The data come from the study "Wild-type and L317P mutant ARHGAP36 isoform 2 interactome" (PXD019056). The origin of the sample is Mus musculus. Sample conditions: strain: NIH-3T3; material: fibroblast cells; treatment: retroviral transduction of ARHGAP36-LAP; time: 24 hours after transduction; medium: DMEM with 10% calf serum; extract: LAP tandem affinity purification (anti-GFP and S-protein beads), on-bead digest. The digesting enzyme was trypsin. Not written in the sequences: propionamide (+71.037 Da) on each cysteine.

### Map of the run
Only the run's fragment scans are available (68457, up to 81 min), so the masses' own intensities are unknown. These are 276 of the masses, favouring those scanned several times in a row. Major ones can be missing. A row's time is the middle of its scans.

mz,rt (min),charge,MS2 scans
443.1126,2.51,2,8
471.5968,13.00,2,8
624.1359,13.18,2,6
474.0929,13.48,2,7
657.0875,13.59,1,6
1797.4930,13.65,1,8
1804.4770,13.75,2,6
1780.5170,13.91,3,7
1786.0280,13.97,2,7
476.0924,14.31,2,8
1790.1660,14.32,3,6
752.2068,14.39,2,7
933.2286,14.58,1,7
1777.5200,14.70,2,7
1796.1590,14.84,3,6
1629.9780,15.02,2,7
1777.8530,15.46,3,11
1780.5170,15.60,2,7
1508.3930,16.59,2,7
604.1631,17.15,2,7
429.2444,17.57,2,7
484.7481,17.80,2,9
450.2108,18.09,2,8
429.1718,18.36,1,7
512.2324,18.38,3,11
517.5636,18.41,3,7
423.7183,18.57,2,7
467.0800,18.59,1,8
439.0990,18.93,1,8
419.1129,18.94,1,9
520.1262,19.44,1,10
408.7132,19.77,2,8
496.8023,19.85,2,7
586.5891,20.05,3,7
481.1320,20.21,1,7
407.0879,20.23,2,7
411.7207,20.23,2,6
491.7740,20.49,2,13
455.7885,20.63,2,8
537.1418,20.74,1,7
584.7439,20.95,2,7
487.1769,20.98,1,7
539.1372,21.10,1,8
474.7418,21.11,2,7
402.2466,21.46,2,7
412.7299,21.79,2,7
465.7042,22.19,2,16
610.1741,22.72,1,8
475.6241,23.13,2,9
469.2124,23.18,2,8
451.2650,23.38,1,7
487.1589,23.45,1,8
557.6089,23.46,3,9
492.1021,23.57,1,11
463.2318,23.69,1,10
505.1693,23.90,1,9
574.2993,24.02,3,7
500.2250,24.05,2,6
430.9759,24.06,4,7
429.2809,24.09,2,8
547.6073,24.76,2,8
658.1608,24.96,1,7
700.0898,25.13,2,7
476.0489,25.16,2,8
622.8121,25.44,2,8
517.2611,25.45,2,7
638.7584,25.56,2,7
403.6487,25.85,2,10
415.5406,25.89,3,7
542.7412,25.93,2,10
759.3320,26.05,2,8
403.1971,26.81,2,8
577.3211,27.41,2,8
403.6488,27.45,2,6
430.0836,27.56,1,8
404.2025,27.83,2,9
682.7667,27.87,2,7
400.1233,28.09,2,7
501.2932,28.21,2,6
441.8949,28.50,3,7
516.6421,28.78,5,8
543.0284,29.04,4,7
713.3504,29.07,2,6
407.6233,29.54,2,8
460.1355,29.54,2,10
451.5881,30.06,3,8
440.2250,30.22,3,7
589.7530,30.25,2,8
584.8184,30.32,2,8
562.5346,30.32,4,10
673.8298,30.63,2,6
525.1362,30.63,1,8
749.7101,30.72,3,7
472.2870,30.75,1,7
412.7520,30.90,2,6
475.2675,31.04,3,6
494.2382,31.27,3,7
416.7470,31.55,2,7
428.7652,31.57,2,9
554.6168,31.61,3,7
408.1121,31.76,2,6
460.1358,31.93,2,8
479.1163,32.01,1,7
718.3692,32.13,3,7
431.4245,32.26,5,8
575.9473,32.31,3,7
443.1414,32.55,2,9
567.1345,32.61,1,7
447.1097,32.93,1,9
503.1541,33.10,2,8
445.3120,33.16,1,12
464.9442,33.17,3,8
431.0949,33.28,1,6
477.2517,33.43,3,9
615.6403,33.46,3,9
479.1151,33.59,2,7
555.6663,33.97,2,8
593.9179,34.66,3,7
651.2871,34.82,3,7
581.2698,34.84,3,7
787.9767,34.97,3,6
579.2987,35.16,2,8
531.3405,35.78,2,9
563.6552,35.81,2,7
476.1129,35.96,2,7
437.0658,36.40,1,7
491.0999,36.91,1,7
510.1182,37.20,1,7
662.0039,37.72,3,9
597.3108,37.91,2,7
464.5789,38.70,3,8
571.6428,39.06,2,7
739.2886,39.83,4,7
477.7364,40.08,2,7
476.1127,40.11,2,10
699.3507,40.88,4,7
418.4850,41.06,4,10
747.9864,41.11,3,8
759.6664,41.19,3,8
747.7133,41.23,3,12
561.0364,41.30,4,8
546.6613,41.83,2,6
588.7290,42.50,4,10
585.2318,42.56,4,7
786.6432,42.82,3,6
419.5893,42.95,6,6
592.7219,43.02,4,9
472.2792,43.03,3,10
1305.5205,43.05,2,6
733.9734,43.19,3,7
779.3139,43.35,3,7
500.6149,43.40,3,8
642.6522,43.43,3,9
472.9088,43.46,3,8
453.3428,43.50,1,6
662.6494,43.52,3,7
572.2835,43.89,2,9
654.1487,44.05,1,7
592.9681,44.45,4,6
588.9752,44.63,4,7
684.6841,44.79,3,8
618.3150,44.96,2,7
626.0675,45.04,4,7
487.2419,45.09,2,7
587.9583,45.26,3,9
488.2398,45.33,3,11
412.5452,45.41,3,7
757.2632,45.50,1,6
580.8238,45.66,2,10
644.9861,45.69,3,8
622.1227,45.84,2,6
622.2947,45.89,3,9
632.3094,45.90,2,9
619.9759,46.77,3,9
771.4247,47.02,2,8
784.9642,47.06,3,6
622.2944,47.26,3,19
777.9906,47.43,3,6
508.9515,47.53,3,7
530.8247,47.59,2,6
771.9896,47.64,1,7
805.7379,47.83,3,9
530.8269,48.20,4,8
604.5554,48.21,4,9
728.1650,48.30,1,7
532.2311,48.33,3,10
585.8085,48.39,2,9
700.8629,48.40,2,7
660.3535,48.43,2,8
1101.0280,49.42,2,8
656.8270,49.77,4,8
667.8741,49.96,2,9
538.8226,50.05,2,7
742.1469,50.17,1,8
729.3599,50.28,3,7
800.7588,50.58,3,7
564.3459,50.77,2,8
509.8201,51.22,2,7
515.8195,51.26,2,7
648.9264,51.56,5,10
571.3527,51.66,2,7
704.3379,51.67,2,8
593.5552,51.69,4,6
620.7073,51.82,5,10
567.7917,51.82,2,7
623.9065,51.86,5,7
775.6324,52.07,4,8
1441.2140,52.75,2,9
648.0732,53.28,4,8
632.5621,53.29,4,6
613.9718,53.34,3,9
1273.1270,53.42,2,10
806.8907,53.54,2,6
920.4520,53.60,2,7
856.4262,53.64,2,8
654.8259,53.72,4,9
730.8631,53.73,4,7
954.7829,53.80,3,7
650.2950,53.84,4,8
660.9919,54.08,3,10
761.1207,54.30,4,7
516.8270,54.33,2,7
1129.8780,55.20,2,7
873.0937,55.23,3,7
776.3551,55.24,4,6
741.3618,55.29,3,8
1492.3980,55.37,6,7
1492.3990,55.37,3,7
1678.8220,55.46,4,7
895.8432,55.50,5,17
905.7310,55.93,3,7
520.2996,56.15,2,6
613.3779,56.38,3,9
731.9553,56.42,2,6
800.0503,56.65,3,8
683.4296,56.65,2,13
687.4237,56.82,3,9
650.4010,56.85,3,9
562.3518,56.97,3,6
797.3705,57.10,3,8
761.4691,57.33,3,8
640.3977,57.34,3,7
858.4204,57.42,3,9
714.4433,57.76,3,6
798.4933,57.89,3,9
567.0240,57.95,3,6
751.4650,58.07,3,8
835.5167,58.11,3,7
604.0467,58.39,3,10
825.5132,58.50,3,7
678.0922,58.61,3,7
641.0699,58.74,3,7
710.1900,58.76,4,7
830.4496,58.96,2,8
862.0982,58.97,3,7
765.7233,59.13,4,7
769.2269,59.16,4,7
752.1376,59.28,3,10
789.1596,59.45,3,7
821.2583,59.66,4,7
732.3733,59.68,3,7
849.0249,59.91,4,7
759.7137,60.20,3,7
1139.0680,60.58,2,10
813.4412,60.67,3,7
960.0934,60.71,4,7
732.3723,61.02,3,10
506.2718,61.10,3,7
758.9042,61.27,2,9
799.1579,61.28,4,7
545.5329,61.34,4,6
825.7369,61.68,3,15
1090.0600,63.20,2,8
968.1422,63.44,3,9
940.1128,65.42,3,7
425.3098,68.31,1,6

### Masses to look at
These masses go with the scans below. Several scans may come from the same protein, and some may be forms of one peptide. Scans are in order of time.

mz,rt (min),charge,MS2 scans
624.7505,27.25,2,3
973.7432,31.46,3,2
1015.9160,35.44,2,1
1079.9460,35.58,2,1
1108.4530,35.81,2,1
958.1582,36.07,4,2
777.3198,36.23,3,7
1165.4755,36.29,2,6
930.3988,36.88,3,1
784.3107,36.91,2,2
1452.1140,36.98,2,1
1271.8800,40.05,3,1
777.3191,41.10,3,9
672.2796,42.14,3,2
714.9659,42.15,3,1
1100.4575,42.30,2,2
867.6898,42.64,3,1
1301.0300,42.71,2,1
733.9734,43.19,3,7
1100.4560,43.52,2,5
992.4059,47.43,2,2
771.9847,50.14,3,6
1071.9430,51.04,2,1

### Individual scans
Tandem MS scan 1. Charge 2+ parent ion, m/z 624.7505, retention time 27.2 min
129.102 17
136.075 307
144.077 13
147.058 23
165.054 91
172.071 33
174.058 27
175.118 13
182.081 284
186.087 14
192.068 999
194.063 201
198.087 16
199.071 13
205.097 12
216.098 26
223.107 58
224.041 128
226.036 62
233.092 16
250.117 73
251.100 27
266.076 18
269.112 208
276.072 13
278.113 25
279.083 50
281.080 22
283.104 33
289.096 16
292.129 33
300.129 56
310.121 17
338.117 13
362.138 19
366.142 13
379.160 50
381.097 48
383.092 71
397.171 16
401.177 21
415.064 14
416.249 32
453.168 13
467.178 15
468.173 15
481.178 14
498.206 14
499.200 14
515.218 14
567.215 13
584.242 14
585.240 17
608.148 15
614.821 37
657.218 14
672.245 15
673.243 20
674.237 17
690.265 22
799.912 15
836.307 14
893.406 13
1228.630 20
Rank 1: NGQTNCYQSY 99%
Protein: Ribonuclease pancreatic (RNASE1, P61823, Bos taurus), a common contaminant
Peaks accounted for:
136.075	Imm-Y
182.081	y1
269.112	y2
300.129	b3
379.160	y3-H2O
172.071	b2
283.104	b3-NH3
251.100	y2-H2O
401.177	b4
397.171	y3
672.245	b6-NH3
515.218	b5
144.077	a2

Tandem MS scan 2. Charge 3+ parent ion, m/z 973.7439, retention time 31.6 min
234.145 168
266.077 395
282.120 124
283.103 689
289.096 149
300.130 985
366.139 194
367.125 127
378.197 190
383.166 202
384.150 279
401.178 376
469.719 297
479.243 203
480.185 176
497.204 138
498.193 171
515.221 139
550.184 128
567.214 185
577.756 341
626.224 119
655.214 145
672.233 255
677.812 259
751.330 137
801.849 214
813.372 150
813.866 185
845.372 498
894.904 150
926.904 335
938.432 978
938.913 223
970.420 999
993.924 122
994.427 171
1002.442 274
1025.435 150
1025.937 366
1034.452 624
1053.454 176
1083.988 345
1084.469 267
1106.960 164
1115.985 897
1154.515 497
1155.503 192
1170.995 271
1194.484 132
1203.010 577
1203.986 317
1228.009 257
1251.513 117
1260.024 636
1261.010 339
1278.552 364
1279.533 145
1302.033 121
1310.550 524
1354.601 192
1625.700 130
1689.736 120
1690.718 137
Compared with scan 1, this peptide measures about 1670.72 Da heavier. Shared peaks include scan 1's b3, b4 and b5.
Rank 1: NGQTNCYQSYSTM[+15.9949]SITDCRETGSSK 99%
Protein: Ribonuclease pancreatic (RNASE1, P61823, Bos taurus), a common contaminant
Peaks accounted for:
970.420	y17++
300.130	b3
938.432	y8
1115.985	y19++
283.103	b3-NH3
1260.024	y21++
1034.452	y18++
1203.010	y20++
1310.550	y22++
845.372	y15++
1154.515	y10
401.178	b4
1025.937	y18-NH3++
1278.552	y22-CH4SO++
1083.988	y19-CH4SO++
577.756	y10++
926.904	y16++
469.719	y8++
384.150	b4-NH3
677.812	y12++
672.233	b6-NH3
801.849	y14++
479.243	y5
383.166	b4-H2O
1354.601	y12
378.197	y4
813.866	y15-CH4SO++ 13C
1053.454	y9
498.193	b5-NH3
234.145	y2
1106.960	y19-H2O++
894.904	y16-CH4SO++
1025.435	y18-H2O++
813.372	y15-CH4SO++
289.096	internal NC
515.221	b5
497.204	b5-H2O
751.330	y13++
1194.484	y20-NH3++
282.120	b3-H2O
1302.033	y22-NH3++
1689.736	y15
1251.513	y21-NH3++

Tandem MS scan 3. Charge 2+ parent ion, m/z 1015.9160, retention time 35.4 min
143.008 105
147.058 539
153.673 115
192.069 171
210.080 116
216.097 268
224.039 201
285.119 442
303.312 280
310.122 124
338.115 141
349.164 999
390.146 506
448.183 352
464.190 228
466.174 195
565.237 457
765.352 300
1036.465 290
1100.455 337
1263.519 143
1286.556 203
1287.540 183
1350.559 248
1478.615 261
Rank 1: TNCYQSYSTM[+15.9949]SITDCR 99%
Protein: Ribonuclease pancreatic (RNASE1, P61823, Bos taurus), a common contaminant
Peaks accounted for:
349.164	y2
390.146	b3
565.237	y4
1100.455	y9
765.352	y6
1036.465	y9-CH4SO
216.097	b2
1478.615	y12
1350.559	y11
464.190	y3
1286.556	y11-CH4SO
466.174	internal CYQ
1263.519	y10
338.115	internal CY
310.122	internal CY-CO

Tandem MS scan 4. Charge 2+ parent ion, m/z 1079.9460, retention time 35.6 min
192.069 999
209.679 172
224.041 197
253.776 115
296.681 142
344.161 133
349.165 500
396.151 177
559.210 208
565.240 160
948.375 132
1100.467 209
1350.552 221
Relative to scan 3, the neutral mass is about 128.06 Da heavier. Shared peaks include that scan's y2, y4, y9 and y11. Moved by the same mass: that scan's b2 to 344.161 (b3 here).
Rank 1: QTNCYQSYSTM[+15.9949]SITDCR 90%
Protein: Ribonuclease pancreatic (RNASE1, P61823, Bos taurus), a common contaminant
Peaks accounted for:
349.165	y2
1350.552	y11
1100.467	y9
565.240	y4
344.161	b3

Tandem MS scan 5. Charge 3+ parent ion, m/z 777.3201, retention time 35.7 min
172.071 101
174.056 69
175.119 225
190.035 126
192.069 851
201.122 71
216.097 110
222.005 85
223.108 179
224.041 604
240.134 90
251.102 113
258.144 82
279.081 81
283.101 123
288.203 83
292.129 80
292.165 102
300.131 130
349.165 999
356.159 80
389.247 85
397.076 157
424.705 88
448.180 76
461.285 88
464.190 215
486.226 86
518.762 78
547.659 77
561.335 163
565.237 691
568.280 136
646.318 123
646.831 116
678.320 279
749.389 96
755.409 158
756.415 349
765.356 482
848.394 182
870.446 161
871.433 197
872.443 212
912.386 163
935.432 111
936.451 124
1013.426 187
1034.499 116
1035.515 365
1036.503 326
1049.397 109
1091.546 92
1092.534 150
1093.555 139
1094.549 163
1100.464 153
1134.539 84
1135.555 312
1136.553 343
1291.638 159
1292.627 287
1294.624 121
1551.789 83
Against scan 4, this peptide measures about 171.06 Da heavier. Shared peaks include scan 4's y2, y4 and y9.
Rank 1: NGQTNCYQSYSTM[+15.9949]SITDCR 99%
Protein: Ribonuclease pancreatic (RNASE1, P61823, Bos taurus), a common contaminant
Peaks accounted for:
349.165	y2
565.237	y4
765.356	y6
678.320	y5
175.119	y1
464.190	y3
1013.426	y8
848.394	y7-CH4SO
912.386	y7
1100.464	y9
300.131	b3
283.101	b3-NH3
1049.397	b9-H2O
172.071	b2
448.180	y7-NH3++

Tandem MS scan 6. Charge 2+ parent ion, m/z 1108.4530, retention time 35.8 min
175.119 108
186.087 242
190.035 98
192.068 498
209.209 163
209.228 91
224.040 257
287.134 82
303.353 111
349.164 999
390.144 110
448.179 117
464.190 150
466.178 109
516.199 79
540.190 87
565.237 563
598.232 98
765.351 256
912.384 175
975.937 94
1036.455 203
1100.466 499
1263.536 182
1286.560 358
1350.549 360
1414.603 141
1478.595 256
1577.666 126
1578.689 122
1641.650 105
Relative to scan 4, this peptide measures about 57.01 Da heavier. The peaks in common include scan 4's y2, y4, y9 and y11.
Rank 1: GQTNCYQSYSTM[+15.9949]SITDCR 99%
Protein: Ribonuclease pancreatic (RNASE1, P61823, Bos taurus), a common contaminant
Peaks accounted for:
349.164	y2
565.237	y4
1100.466	y9
1350.549	y11
1286.560	y11-CH4SO
765.351	y6
186.087	b2
1263.536	y10
912.384	y7
464.190	y3
390.144	internal TNC
175.119	y1
287.134	b3

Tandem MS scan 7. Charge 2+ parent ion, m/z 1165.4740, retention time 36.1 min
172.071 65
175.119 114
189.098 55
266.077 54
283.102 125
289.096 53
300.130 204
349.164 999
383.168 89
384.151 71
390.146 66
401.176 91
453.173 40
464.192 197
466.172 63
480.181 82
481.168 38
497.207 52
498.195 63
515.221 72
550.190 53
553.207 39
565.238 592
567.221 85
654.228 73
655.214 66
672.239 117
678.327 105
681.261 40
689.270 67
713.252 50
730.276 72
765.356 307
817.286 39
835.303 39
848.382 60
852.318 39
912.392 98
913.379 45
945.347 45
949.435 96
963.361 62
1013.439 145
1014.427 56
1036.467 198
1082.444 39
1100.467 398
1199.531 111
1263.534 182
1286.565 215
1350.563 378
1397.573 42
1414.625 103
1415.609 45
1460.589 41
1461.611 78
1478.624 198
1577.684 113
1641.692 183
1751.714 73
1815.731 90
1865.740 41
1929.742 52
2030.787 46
Same neutral mass as scan 5, at another charge and at about the same time. Shared peaks include scan 5's y2, y3, y4, y5, y6, y7, y8 and y9.
Rank 1: NGQTNCYQSYSTM[+15.9949]SITDCR 99%
Protein: Ribonuclease pancreatic (RNASE1, P61823, Bos taurus), a common contaminant
Peaks accounted for:
349.164	y2
565.238	y4
1100.467	y9
1350.563	y11
765.356	y6
1286.565	y11-CH4SO
300.130	b3
1036.467	y9-CH4SO
1478.624	y12
464.192	y3
1641.692	y13
1263.534	y10
1013.439	y8
283.102	b3-NH3
672.239	b6-NH3
175.119	y1
1577.684	y13-CH4SO
1199.531	y10-CH4SO
678.327	y5
1414.625	y12-CH4SO
912.392	y7
949.435	y8-CH4SO
401.176	b4
1815.731	y14
383.168	b4-H2O
1461.611	y12-NH3
515.221	b5
384.151	b4-NH3
689.270	b6
390.146	internal TNC
172.071	b2
498.195	b5-NH3
466.172	internal CYQ
963.361	b8-NH3
289.096	internal NC
497.207	b5-H2O
553.207	internal TNCY
835.303	b7-NH3

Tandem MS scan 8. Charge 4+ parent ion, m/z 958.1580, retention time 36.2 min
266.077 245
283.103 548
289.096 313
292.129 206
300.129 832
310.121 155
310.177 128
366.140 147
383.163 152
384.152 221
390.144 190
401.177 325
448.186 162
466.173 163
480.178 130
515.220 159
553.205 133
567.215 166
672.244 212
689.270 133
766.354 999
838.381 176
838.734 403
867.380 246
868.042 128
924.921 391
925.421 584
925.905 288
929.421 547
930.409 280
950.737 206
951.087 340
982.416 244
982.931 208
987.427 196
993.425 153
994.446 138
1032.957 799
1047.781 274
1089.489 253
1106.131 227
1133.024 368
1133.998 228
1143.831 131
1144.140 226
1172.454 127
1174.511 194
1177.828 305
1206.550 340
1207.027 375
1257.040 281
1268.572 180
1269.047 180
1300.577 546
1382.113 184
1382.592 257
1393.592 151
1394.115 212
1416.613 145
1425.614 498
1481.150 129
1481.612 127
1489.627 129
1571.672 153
Compared with scan 2, this peptide measures about 910.39 Da heavier. Recurring here: that scan's b3, b4 and b5. Shifted by that mass, divided by the ion's charge: scan 2's y8++ to 924.921 (y15++ here), y10++ to 1032.957 (y17++ here), y12++ to 1133.024 (y19++ here), y13++ to 1206.550 (y20++ here), y14++ to 1257.040 (y21++ here).
Rank 1: NGQTNCYQSYSTM[+15.9949]SITDCRETGSSKYPNCAYK 99%
Protein: Ribonuclease pancreatic (RNASE1, P61823, Bos taurus), a common contaminant
Peaks accounted for:
766.354	y6
300.129	b3
1032.957	y17++
925.421	y15++ 13C
283.103	b3-NH3
929.421	y7
1300.577	y22++
1425.614	y24++
924.921	y15++
1133.024	y19++
1206.550	y20++
401.177	b4
289.096	internal NC
1257.040	y21++
1047.781	y26+++
1089.489	y18++
867.380	y22+++
982.416	y16++
384.152	b4-NH3
672.244	b6-NH3
292.129	internal YQ
950.737	y24+++
390.144	internal TNC
1382.113	y23++
1268.572	y22-CH4SO++
838.381	y21+++
466.173	internal CYQ
515.220	b5
993.425	y25+++
383.163	b4-H2O
1416.613	y24-H2O++
689.270	b6
553.205	internal TNCY
1143.831	y28+++
1489.627	y25++
1481.150	y25-NH3++
310.177	y2

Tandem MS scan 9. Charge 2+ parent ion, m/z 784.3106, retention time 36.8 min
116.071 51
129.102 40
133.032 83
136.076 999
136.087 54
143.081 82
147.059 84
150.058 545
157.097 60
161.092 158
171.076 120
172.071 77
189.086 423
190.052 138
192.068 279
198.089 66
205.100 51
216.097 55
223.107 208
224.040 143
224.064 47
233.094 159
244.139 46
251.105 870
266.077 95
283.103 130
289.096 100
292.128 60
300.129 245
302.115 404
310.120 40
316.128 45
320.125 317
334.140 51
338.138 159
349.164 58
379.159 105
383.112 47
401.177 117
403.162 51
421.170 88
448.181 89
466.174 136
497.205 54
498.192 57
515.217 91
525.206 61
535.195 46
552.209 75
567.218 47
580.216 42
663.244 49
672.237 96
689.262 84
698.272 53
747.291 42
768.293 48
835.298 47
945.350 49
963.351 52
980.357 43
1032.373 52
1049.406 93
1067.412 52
Relative to scan 1, the neutral mass is about 319.12 Da heavier. The peaks in common include scan 1's b2, b3, b4 and b5.
Rank 1: NGQTNCYQSYSTM 99%
Protein: Ribonuclease pancreatic (RNASE1, P61823, Bos taurus), a common contaminant
Peaks accounted for:
136.076	Imm-Y
251.105	y2
150.058	y1
189.086	internal ST
320.125	y3-H2O
300.129	b3
233.094	y2-H2O
338.138	y3
161.092	internal ST-CO
466.174	internal CYQ
283.103	b3-NH3
171.076	internal ST-H2O
401.177	b4
379.159	internal YQS
289.096	internal NC
672.237	b6-NH3
1049.406	b9-H2O
515.217	b5
689.262	b6
172.071	b2
198.089	internal TN-H2O
292.128	internal YQ
498.192	b5-NH3
216.097	internal TN
497.205	b5-H2O
698.272	y6-H2O
963.351	b8-NH3
1067.412	b9
835.298	b7-NH3
580.216	internal NCYQ

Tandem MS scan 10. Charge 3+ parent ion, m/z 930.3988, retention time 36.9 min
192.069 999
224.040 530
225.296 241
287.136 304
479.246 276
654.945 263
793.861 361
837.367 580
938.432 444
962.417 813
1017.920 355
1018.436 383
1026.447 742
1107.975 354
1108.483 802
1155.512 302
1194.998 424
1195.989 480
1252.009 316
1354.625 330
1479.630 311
Against scan 2, this peptide measures about 130.04 Da lighter. Shared peaks include scan 2's y5, y8 and y12. Moved by the same mass, divided by the ion's charge: scan 2's y21++ to 1194.998 (y20++ here).
Rank 1: GQTNCYQSYSTMSITDCRETGSSK 90%
Protein: Ribonuclease pancreatic (RNASE1, P61823, Bos taurus), a common contaminant
Peaks accounted for:
962.417	y17++
1108.483	y19++ 13C
1026.447	y18++
837.367	y15++
938.432	y8
1194.998	y20++
793.861	y14++
1017.920	y18-NH3++
1107.975	y19++
1354.625	y12
1252.009	y21++
287.136	b3
479.246	y5

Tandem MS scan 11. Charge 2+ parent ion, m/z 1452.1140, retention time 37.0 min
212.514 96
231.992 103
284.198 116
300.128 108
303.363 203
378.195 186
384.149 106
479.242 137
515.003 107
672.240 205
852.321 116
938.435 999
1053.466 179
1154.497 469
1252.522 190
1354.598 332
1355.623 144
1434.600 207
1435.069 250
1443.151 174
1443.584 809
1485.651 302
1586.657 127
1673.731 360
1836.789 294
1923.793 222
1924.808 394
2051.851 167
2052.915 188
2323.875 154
Relative to scan 2, the neutral mass is about 16.00 Da lighter. Recurring here: that scan's b3, y4, y5, y8, y9, y10 and y12. Moved by the same mass: that scan's y15 to 1673.731.
Rank 1: NGQTNCYQSYSTMSITDCRETGSSK 90%
Protein: Ribonuclease pancreatic (RNASE1, P61823, Bos taurus), a common contaminant
Peaks accounted for:
938.435	y8
1443.584	prec-NH3++
1154.497	y10
1673.731	y15
1354.598	y12
1485.651	y13
1836.789	y16
672.240	b6-NH3
378.195	y4
1053.466	y9
479.242	y5
852.321	b7
300.128	b3
384.149	b4-NH3

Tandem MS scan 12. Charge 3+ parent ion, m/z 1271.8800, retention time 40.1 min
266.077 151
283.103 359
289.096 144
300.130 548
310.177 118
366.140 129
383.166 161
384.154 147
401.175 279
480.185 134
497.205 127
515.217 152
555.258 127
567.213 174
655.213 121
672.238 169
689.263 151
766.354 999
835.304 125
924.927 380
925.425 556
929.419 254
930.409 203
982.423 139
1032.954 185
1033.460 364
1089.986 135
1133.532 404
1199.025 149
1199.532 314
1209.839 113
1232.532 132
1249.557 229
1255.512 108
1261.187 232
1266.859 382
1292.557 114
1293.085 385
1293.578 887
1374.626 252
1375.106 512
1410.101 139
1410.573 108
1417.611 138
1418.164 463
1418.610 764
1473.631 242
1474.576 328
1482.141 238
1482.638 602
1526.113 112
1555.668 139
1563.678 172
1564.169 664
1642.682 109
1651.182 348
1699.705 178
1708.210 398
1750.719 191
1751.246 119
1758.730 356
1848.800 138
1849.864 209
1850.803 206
Compared with scan 8, this peptide measures about 15.98 Da lighter. Recurring here: that scan's b5, b6, y2, y6, y7, y15++, y16++ and y17++. Moved by the same mass, divided by the ion's charge: that scan's y22++ to 1292.557, y24++ to 1417.611.
Rank 1: NGQTNCYQSYSTMSITDCRETGSSKYPNCAYK 90%
Protein: Ribonuclease pancreatic (RNASE1, P61823, Bos taurus), a common contaminant
Peaks accounted for:
766.354	y6
1564.169	b27-H2O++
925.425	y15++ 13C
300.130	b3
1708.210	b29-H2O++
924.927	y15++
1033.460	y17++ 13C
283.103	b3-NH3
401.175	b4
929.419	y7
1850.803	b16
1032.954	y17++
672.238	b6-NH3
383.166	b4-H2O
515.217	b5
689.263	b6
384.154	b4-NH3
982.423	y16++
1417.611	y24++
1848.800	y15
497.205	b5-H2O
555.258	y4
835.304	b7-NH3
310.177	y2
1292.557	y22++

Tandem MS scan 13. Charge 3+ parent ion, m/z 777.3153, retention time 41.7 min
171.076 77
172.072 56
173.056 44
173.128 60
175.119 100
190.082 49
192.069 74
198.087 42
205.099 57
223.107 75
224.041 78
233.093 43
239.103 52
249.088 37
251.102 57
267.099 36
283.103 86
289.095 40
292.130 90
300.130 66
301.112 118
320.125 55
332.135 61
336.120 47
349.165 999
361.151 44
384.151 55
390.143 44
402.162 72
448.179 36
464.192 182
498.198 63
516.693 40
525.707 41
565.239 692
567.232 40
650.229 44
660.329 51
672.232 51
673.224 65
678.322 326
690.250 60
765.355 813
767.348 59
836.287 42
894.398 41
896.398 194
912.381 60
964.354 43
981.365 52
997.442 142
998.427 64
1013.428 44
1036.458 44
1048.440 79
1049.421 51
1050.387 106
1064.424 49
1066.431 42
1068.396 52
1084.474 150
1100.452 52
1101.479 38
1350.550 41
Same neutral mass as scan 7, at another charge, but 6 min later. The peaks in common include scan 7's y3, y4, y5, y6, y7, y8, y9 and y11.
Rank 1: NGQTNCYQSYSTM[+15.9949]SITDCR 90%
Protein: Ribonuclease pancreatic (RNASE1, P61823, Bos taurus), a common contaminant
Peaks accounted for:
349.165	y2
765.355	y6
565.239	y4
678.322	y5
464.192	y3
1050.387	b9-NH3
175.119	y1
292.130	internal YQ
283.103	b3-NH3
223.107	internal SY-CO
300.130	b3
498.198	b5-NH3
332.135	y2-NH3
912.381	y7
251.102	internal SY
172.072	b2
384.151	b4-NH3
1100.452	y9
672.232	b6-NH3
1049.421	b9-H2O
336.120	internal STM[+15.9949]
390.143	internal TNC
1013.428	y8
233.093	internal SY-H2O
1350.550	y11
289.095	internal NC
249.088	internal TM[+15.9949]
448.179	y7-NH3++

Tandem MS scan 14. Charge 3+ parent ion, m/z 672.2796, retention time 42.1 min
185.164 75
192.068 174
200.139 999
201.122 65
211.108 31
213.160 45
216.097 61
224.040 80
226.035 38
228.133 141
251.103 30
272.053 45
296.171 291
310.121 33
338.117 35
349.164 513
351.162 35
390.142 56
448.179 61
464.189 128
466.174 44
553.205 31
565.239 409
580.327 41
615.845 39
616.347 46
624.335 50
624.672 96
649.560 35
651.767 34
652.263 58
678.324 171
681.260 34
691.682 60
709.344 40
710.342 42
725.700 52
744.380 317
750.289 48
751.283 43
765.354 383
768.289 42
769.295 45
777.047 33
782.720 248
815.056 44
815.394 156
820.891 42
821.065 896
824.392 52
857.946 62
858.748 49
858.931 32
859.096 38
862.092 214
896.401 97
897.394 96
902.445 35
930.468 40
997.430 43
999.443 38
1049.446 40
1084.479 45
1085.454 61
Against scan 3, the neutral mass is about 16.00 Da lighter. Shared peaks include that scan's b2, b3, y2, y3, y4 and y6. Moved by the same mass: scan 3's y9 to 1084.479.
Rank 1: TNCYQSYSTMSITDCR 99%
Protein: Ribonuclease pancreatic (RNASE1, P61823, Bos taurus), a common contaminant
Peaks accounted for:
349.164	y2
565.239	y4
765.354	y6
678.324	y5
464.189	y3
896.401	y7
216.097	b2
390.142	b3
750.289	b6-H2O
1084.479	y9
466.174	internal CYQ
997.430	y8
751.283	b6-NH3
768.289	b6
681.260	b5
553.205	b4

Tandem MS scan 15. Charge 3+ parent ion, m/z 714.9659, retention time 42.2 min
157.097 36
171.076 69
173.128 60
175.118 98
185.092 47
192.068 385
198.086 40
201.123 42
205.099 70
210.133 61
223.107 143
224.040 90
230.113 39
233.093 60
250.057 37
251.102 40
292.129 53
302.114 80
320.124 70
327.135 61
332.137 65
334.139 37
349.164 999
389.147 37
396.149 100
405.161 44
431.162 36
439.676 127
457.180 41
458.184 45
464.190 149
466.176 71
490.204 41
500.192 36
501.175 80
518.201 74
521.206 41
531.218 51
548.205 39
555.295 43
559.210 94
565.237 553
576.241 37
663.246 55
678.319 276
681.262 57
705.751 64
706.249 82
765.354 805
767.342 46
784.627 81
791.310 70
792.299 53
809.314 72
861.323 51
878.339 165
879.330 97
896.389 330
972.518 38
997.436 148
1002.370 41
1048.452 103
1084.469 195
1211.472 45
Relative to scan 4, the neutral mass is about 16.00 Da lighter. Shared peaks include that scan's y2 and y4. Shifted by that mass: scan 4's y9 to 1084.469.
Rank 1: QTNCYQSYSTMSITDCR 99%
Protein: Ribonuclease pancreatic (RNASE1, P61823, Bos taurus), a common contaminant
Peaks accounted for:
349.164	y2
765.354	y6
565.237	y4
896.389	y7
678.319	y5
1084.469	y9
878.339	b7-H2O
464.190	y3
997.436	y8
223.107	internal SY-CO
175.118	y1
879.330	b7-NH3
302.114	internal STM-H2O
501.175	b4-NH3
518.201	b4
809.314	b6
466.176	internal CYQ
320.124	internal STM
791.310	b6-H2O
205.099	internal TM-CO
332.137	y2-NH3
233.093	internal TM
173.128	internal SI-CO
681.262	b5
663.246	b5-H2O
792.299	b6-NH3
292.129	internal YQ
201.123	internal SI
490.204	a4
251.102	internal SY
230.113	b2
548.205	y4-NH3
500.192	b4-H2O

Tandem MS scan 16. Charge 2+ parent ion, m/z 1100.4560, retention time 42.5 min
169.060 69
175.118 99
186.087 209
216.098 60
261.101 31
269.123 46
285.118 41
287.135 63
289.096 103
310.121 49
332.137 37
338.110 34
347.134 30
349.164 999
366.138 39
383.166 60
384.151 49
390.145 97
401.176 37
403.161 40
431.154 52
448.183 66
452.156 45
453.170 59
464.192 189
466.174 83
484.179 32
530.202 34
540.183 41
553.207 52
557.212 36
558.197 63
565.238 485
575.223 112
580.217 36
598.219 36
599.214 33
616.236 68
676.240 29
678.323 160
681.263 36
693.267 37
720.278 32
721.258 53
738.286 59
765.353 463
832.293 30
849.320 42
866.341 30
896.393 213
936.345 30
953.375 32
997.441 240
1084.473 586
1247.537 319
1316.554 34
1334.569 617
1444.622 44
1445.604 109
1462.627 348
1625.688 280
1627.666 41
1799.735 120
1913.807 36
Compared with scan 6, this peptide measures about 15.99 Da lighter. The peaks in common include scan 6's b2, b3, y1, y2, y3, y4 and y6. Shifted by that mass: scan 6's y7 to 896.393, y9 to 1084.473, y10 to 1247.537, y11 to 1334.569.
Rank 1: GQTNCYQSYSTMSITDCR 99%
Protein: Ribonuclease pancreatic (RNASE1, P61823, Bos taurus), a common contaminant
Peaks accounted for:
349.164	y2
1334.569	y11
1084.473	y9
565.238	y4
765.353	y6
1462.627	y12
1247.537	y10
1625.688	y13
997.441	y8
896.393	y7
186.087	b2
464.192	y3
678.323	y5
1799.735	y14
575.223	b5
1445.604	y12-NH3
289.096	internal NC
175.118	y1
390.145	internal TNC
466.174	internal CYQ
169.060	b2-NH3
287.135	b3
558.197	b5-NH3
216.098	internal TN
383.166	b4-H2O
738.286	b6
721.258	b6-NH3
553.207	internal TNCY
384.151	b4-NH3
269.123	b3-H2O
452.156	internal NCY
1444.622	y12-H2O
849.320	b7-NH3
401.176	b4
332.137	y2-NH3
557.212	b5-H2O
580.217	internal NCYQ
1316.554	y11-H2O
720.278	b6-H2O
953.375	b8
261.101	internal NC-CO
866.341	b7
936.345	b8-NH3

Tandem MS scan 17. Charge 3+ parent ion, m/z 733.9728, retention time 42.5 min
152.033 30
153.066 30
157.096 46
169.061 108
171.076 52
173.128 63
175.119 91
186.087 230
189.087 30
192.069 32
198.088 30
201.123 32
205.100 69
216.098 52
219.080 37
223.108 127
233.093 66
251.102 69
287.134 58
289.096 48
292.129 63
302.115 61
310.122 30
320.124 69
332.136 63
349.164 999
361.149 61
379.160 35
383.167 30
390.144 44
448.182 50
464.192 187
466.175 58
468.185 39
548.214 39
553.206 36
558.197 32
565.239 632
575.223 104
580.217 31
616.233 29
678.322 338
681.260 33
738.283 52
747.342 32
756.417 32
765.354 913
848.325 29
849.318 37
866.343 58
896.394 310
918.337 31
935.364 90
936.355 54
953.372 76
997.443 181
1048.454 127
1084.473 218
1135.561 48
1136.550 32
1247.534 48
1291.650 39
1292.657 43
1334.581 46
Same neutral mass as scan 16, at another charge and at about the same time. Recurring here: that scan's y3, y4, y5, y6, y7, y8, y9 and y10.
Rank 1: GQTNCYQSYSTMSITDCR 99%
Protein: Ribonuclease pancreatic (RNASE1, P61823, Bos taurus), a common contaminant
Peaks accounted for:
349.164	y2
765.354	y6
565.239	y4
678.322	y5
896.394	y7
186.087	b2
1084.473	y9
464.192	y3
997.443	y8
223.108	internal SY-CO
169.061	b2-NH3
575.223	b5
175.119	y1
935.364	b8-H2O
953.372	b8
205.100	internal TM-CO
251.102	internal SY
320.124	internal STM
233.093	internal TM
173.128	internal SI-CO
332.136	y2-NH3
292.129	internal YQ
302.115	internal STM-H2O
361.149	internal YQS-H2O
287.134	b3
866.343	b7
466.175	internal CYQ
936.355	b8-NH3
216.098	internal TN
738.283	b6
171.076	internal ST-H2O
1247.534	y10
289.096	internal NC
390.144	internal TNC
548.214	y4-NH3
219.080	internal MS
849.318	b7-NH3
553.206	internal TNCY
379.160	internal YQS
201.123	internal SI
558.197	b5-NH3
747.342	y6-H2O
580.217	internal NCYQ
198.088	internal TN-H2O
189.087	internal ST
383.167	b4-H2O

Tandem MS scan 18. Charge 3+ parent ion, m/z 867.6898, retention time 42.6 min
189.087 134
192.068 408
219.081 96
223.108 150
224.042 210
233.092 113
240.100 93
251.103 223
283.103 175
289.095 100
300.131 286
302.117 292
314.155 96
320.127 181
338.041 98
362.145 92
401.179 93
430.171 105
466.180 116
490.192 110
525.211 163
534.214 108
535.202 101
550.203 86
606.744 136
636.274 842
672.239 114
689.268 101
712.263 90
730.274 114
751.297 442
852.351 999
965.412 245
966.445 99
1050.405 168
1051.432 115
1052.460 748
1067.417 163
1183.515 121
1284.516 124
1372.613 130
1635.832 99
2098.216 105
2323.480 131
Compared with scan 11, the neutral mass is about 302.17 Da lighter. The peaks in common include that scan's b3. Moved by the same mass: scan 11's y8 to 636.274 (y5 here), y9 to 751.297 (y6 here), y10 to 852.351 (y7 here).
Rank 1: NGQTNCYQSYSTMSITDCRETG 90%
Protein: Ribonuclease pancreatic (RNASE1, P61823, Bos taurus), a common contaminant
Peaks accounted for:
852.351	y7
636.274	y5
1052.460	y9
751.297	y6
302.117	internal STM-H2O
300.131	b3
251.103	internal SY
320.127	internal STM
283.103	b3-NH3
1050.405	b9-NH3
1067.417	b9
223.108	y4-NH3++
189.087	internal ST
1183.515	y10
672.239	b6-NH3
233.092	internal SY-H2O
689.268	b6
289.095	internal NC
219.081	internal MS
401.179	b4

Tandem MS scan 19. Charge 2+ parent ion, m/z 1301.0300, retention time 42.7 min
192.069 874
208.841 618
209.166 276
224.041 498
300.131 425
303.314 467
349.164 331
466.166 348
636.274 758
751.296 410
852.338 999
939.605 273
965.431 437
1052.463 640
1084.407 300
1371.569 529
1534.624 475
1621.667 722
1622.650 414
Same neutral mass as scan 18, in a different charge state and at about the same time. The peaks in common include that scan's b3, y5, y6 and y9.
Rank 1: NGQTNCYQSYSTMSITDCRETG 90%
Protein: Ribonuclease pancreatic (RNASE1, P61823, Bos taurus), a common contaminant
Peaks accounted for:
852.338	b7
636.274	y5
1621.667	y14
1052.463	y9
1371.569	y12
1534.624	y13
965.431	y8
300.131	b3
751.296	y6

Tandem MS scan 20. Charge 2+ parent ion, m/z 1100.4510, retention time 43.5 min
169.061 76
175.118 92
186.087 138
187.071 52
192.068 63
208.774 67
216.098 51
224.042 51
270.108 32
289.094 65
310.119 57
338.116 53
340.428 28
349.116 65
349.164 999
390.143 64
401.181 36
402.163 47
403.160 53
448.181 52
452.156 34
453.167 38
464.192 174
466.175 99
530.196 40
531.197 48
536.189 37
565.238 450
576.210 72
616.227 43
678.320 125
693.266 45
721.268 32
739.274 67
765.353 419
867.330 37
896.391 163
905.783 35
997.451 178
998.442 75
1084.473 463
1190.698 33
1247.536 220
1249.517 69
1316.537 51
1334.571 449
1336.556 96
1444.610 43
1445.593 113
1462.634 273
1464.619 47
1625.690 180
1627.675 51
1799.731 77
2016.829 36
The same neutral mass as scan 17, in a different charge state. Shared peaks include that scan's y3, y4, y5, y6, y7, y8, y9 and y10.
Rank 1: GQTNCYQSYSTMSITDCR 90%
Protein: Ribonuclease pancreatic (RNASE1, P61823, Bos taurus), a common contaminant
Peaks accounted for:
349.164	y2
1084.473	y9
565.238	y4
1334.571	y11
765.353	y6
1462.634	y12
1247.536	y10
1625.690	y13
997.451	y8
464.192	y3
896.391	y7
186.087	b2
678.320	y5
1445.593	y12-NH3
466.175	internal CYQ
175.118	y1
1799.731	y14
169.061	b2-NH3
289.094	internal NC
390.143	internal TNC
310.119	internal CY-CO
338.116	internal CY
216.098	internal TN
1444.610	y12-H2O
401.181	b4
452.156	internal NCY
270.108	b3-NH3

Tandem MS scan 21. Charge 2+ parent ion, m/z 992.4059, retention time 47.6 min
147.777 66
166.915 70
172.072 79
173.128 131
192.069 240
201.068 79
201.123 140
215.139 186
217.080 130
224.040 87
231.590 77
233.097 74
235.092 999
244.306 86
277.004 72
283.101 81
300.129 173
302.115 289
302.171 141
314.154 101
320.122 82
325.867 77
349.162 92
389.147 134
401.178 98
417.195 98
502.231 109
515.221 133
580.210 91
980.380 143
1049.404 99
Compared with scan 9, this peptide measures about 416.19 Da heavier. Shared peaks include that scan's b2, b3, b4 and b5.
Rank 1: NGQTNCYQSYSTMSITD 90%
Protein: Ribonuclease pancreatic (RNASE1, P61823, Bos taurus), a common contaminant
Peaks accounted for:
235.092	y2
215.139	internal IT
300.129	b3
980.380	b8
302.171	internal SIT
201.123	internal SI
515.221	b5
173.128	internal SI-CO
217.080	y2-H2O
1049.404	b9-H2O
401.178	b4
417.195	y4-H2O
283.101	b3-NH3
172.072	b2
233.097	internal TM

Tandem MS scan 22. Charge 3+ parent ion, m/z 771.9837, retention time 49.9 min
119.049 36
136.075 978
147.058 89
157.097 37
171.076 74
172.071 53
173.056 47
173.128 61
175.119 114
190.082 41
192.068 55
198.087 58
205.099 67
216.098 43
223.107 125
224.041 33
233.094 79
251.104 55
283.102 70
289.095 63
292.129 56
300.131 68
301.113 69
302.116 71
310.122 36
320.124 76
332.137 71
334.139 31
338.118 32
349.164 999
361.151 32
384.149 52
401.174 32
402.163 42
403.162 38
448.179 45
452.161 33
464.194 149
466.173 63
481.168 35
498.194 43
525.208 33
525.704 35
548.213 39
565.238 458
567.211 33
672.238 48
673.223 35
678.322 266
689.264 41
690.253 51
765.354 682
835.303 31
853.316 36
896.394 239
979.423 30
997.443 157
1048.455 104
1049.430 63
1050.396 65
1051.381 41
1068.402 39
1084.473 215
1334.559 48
Compared with scan 13, the neutral mass is about 15.99 Da lighter. Recurring here: scan 13's b2, b3, y1, y2, y3, y4, y5 and y6. Moved by the same mass: that scan's y7 to 896.394, y8 to 997.443, y9 to 1084.473, y11 to 1334.559.
Rank 1: NGQTNCYQSYSTMSITDCR 90%
Protein: Ribonuclease pancreatic (RNASE1, P61823, Bos taurus), a common contaminant
Peaks accounted for:
349.164	y2
136.075	Imm-Y
765.354	y6
565.238	y4
678.322	y5
896.394	y7
1084.473	y9
997.443	y8
464.194	y3
223.107	internal SY-CO
175.119	y1
233.094	internal TM
320.124	internal STM
302.116	internal STM-H2O
332.137	y2-NH3
283.102	b3-NH3
300.131	b3
205.099	internal TM-CO
1050.396	b9-NH3
289.095	internal NC
466.173	internal CYQ
198.087	internal TN-H2O
292.129	internal YQ
251.104	internal SY
172.071	b2
384.149	b4-NH3
672.238	b6-NH3
1334.559	y11
498.194	b5-NH3
216.098	internal TN
689.264	b6
548.213	y4-NH3
310.122	internal CY-CO
452.161	internal NCY
338.118	internal CY
401.174	b4
835.303	b7-NH3
979.423	y8-H2O

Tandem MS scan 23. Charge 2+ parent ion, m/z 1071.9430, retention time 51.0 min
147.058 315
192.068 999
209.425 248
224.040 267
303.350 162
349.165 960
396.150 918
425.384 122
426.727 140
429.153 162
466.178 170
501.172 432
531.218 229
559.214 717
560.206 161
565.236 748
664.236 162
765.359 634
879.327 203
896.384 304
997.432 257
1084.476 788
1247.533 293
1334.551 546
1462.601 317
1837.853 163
Same neutral mass as scan 15, at another charge, but 9 min later. Shared peaks include scan 15's y2, y4, y6, y7, y8 and y9.
Rank 1: QTNCYQSYSTMSITDCR 99%
Protein: Ribonuclease pancreatic (RNASE1, P61823, Bos taurus), a common contaminant
Peaks accounted for:
349.165	y2
1084.476	y9
565.236	y4
765.359	y6
1334.551	y11
501.172	b4-NH3
1462.601	y12
896.384	y7
1247.533	y10
997.432	y8
879.327	b7-NH3
664.236	b5-NH3

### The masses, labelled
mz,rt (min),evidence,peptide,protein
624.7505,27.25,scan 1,NGQTNCYQSY,"RNASE1 of Bos taurus, a contaminant"
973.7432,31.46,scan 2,NGQTNCYQSYSTM[+15.9949]SITDCRETGSSK,"RNASE1 of Bos taurus, a contaminant"
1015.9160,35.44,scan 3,TNCYQSYSTM[+15.9949]SITDCR,"RNASE1 of Bos taurus, a contaminant"
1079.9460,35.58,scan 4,QTNCYQSYSTM[+15.9949]SITDCR,"RNASE1 of Bos taurus, a contaminant"
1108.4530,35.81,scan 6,GQTNCYQSYSTM[+15.9949]SITDCR,"RNASE1 of Bos taurus, a contaminant"
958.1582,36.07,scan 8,NGQTNCYQSYSTM[+15.9949]SITDCRETGSSKYPNCAYK,"RNASE1 of Bos taurus, a contaminant"
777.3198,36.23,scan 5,NGQTNCYQSYSTM[+15.9949]SITDCR,"RNASE1 of Bos taurus, a contaminant"
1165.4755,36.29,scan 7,NGQTNCYQSYSTM[+15.9949]SITDCR,"RNASE1 of Bos taurus, a contaminant"
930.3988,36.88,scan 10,GQTNCYQSYSTMSITDCRETGSSK,"RNASE1 of Bos taurus, a contaminant"
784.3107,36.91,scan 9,NGQTNCYQSYSTM,"RNASE1 of Bos taurus, a contaminant"
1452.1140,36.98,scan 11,NGQTNCYQSYSTMSITDCRETGSSK,"RNASE1 of Bos taurus, a contaminant"
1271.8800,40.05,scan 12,NGQTNCYQSYSTMSITDCRETGSSKYPNCAYK,"RNASE1 of Bos taurus, a contaminant"
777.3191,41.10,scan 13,NGQTNCYQSYSTM[+15.9949]SITDCR,"RNASE1 of Bos taurus, a contaminant"
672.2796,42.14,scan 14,TNCYQSYSTMSITDCR,"RNASE1 of Bos taurus, a contaminant"
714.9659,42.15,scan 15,QTNCYQSYSTMSITDCR,"RNASE1 of Bos taurus, a contaminant"
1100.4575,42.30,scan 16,GQTNCYQSYSTMSITDCR,"RNASE1 of Bos taurus, a contaminant"
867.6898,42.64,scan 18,NGQTNCYQSYSTMSITDCRETG,"RNASE1 of Bos taurus, a contaminant"
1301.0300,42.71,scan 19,NGQTNCYQSYSTMSITDCRETG,"RNASE1 of Bos taurus, a contaminant"
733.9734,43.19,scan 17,GQTNCYQSYSTMSITDCR,"RNASE1 of Bos taurus, a contaminant"
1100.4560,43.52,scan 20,GQTNCYQSYSTMSITDCR,"RNASE1 of Bos taurus, a contaminant"
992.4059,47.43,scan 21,NGQTNCYQSYSTMSITD,"RNASE1 of Bos taurus, a contaminant"
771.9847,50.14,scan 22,NGQTNCYQSYSTMSITDCR,"RNASE1 of Bos taurus, a contaminant"
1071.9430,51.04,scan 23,QTNCYQSYSTMSITDCR,"RNASE1 of Bos taurus, a contaminant"

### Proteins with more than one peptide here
- Scans 1, 2, 3, 4, 5, 6, 7, 8, 9, 10, 11, 12, 13, 14, 15, 16, 17, 18, 19, 20, 21, 22 and 23: 11 peptides of Ribonuclease pancreatic (RNASE1, P61823, Bos taurus), a common contaminant. These scans cover residues 93-124 of its 150 residues.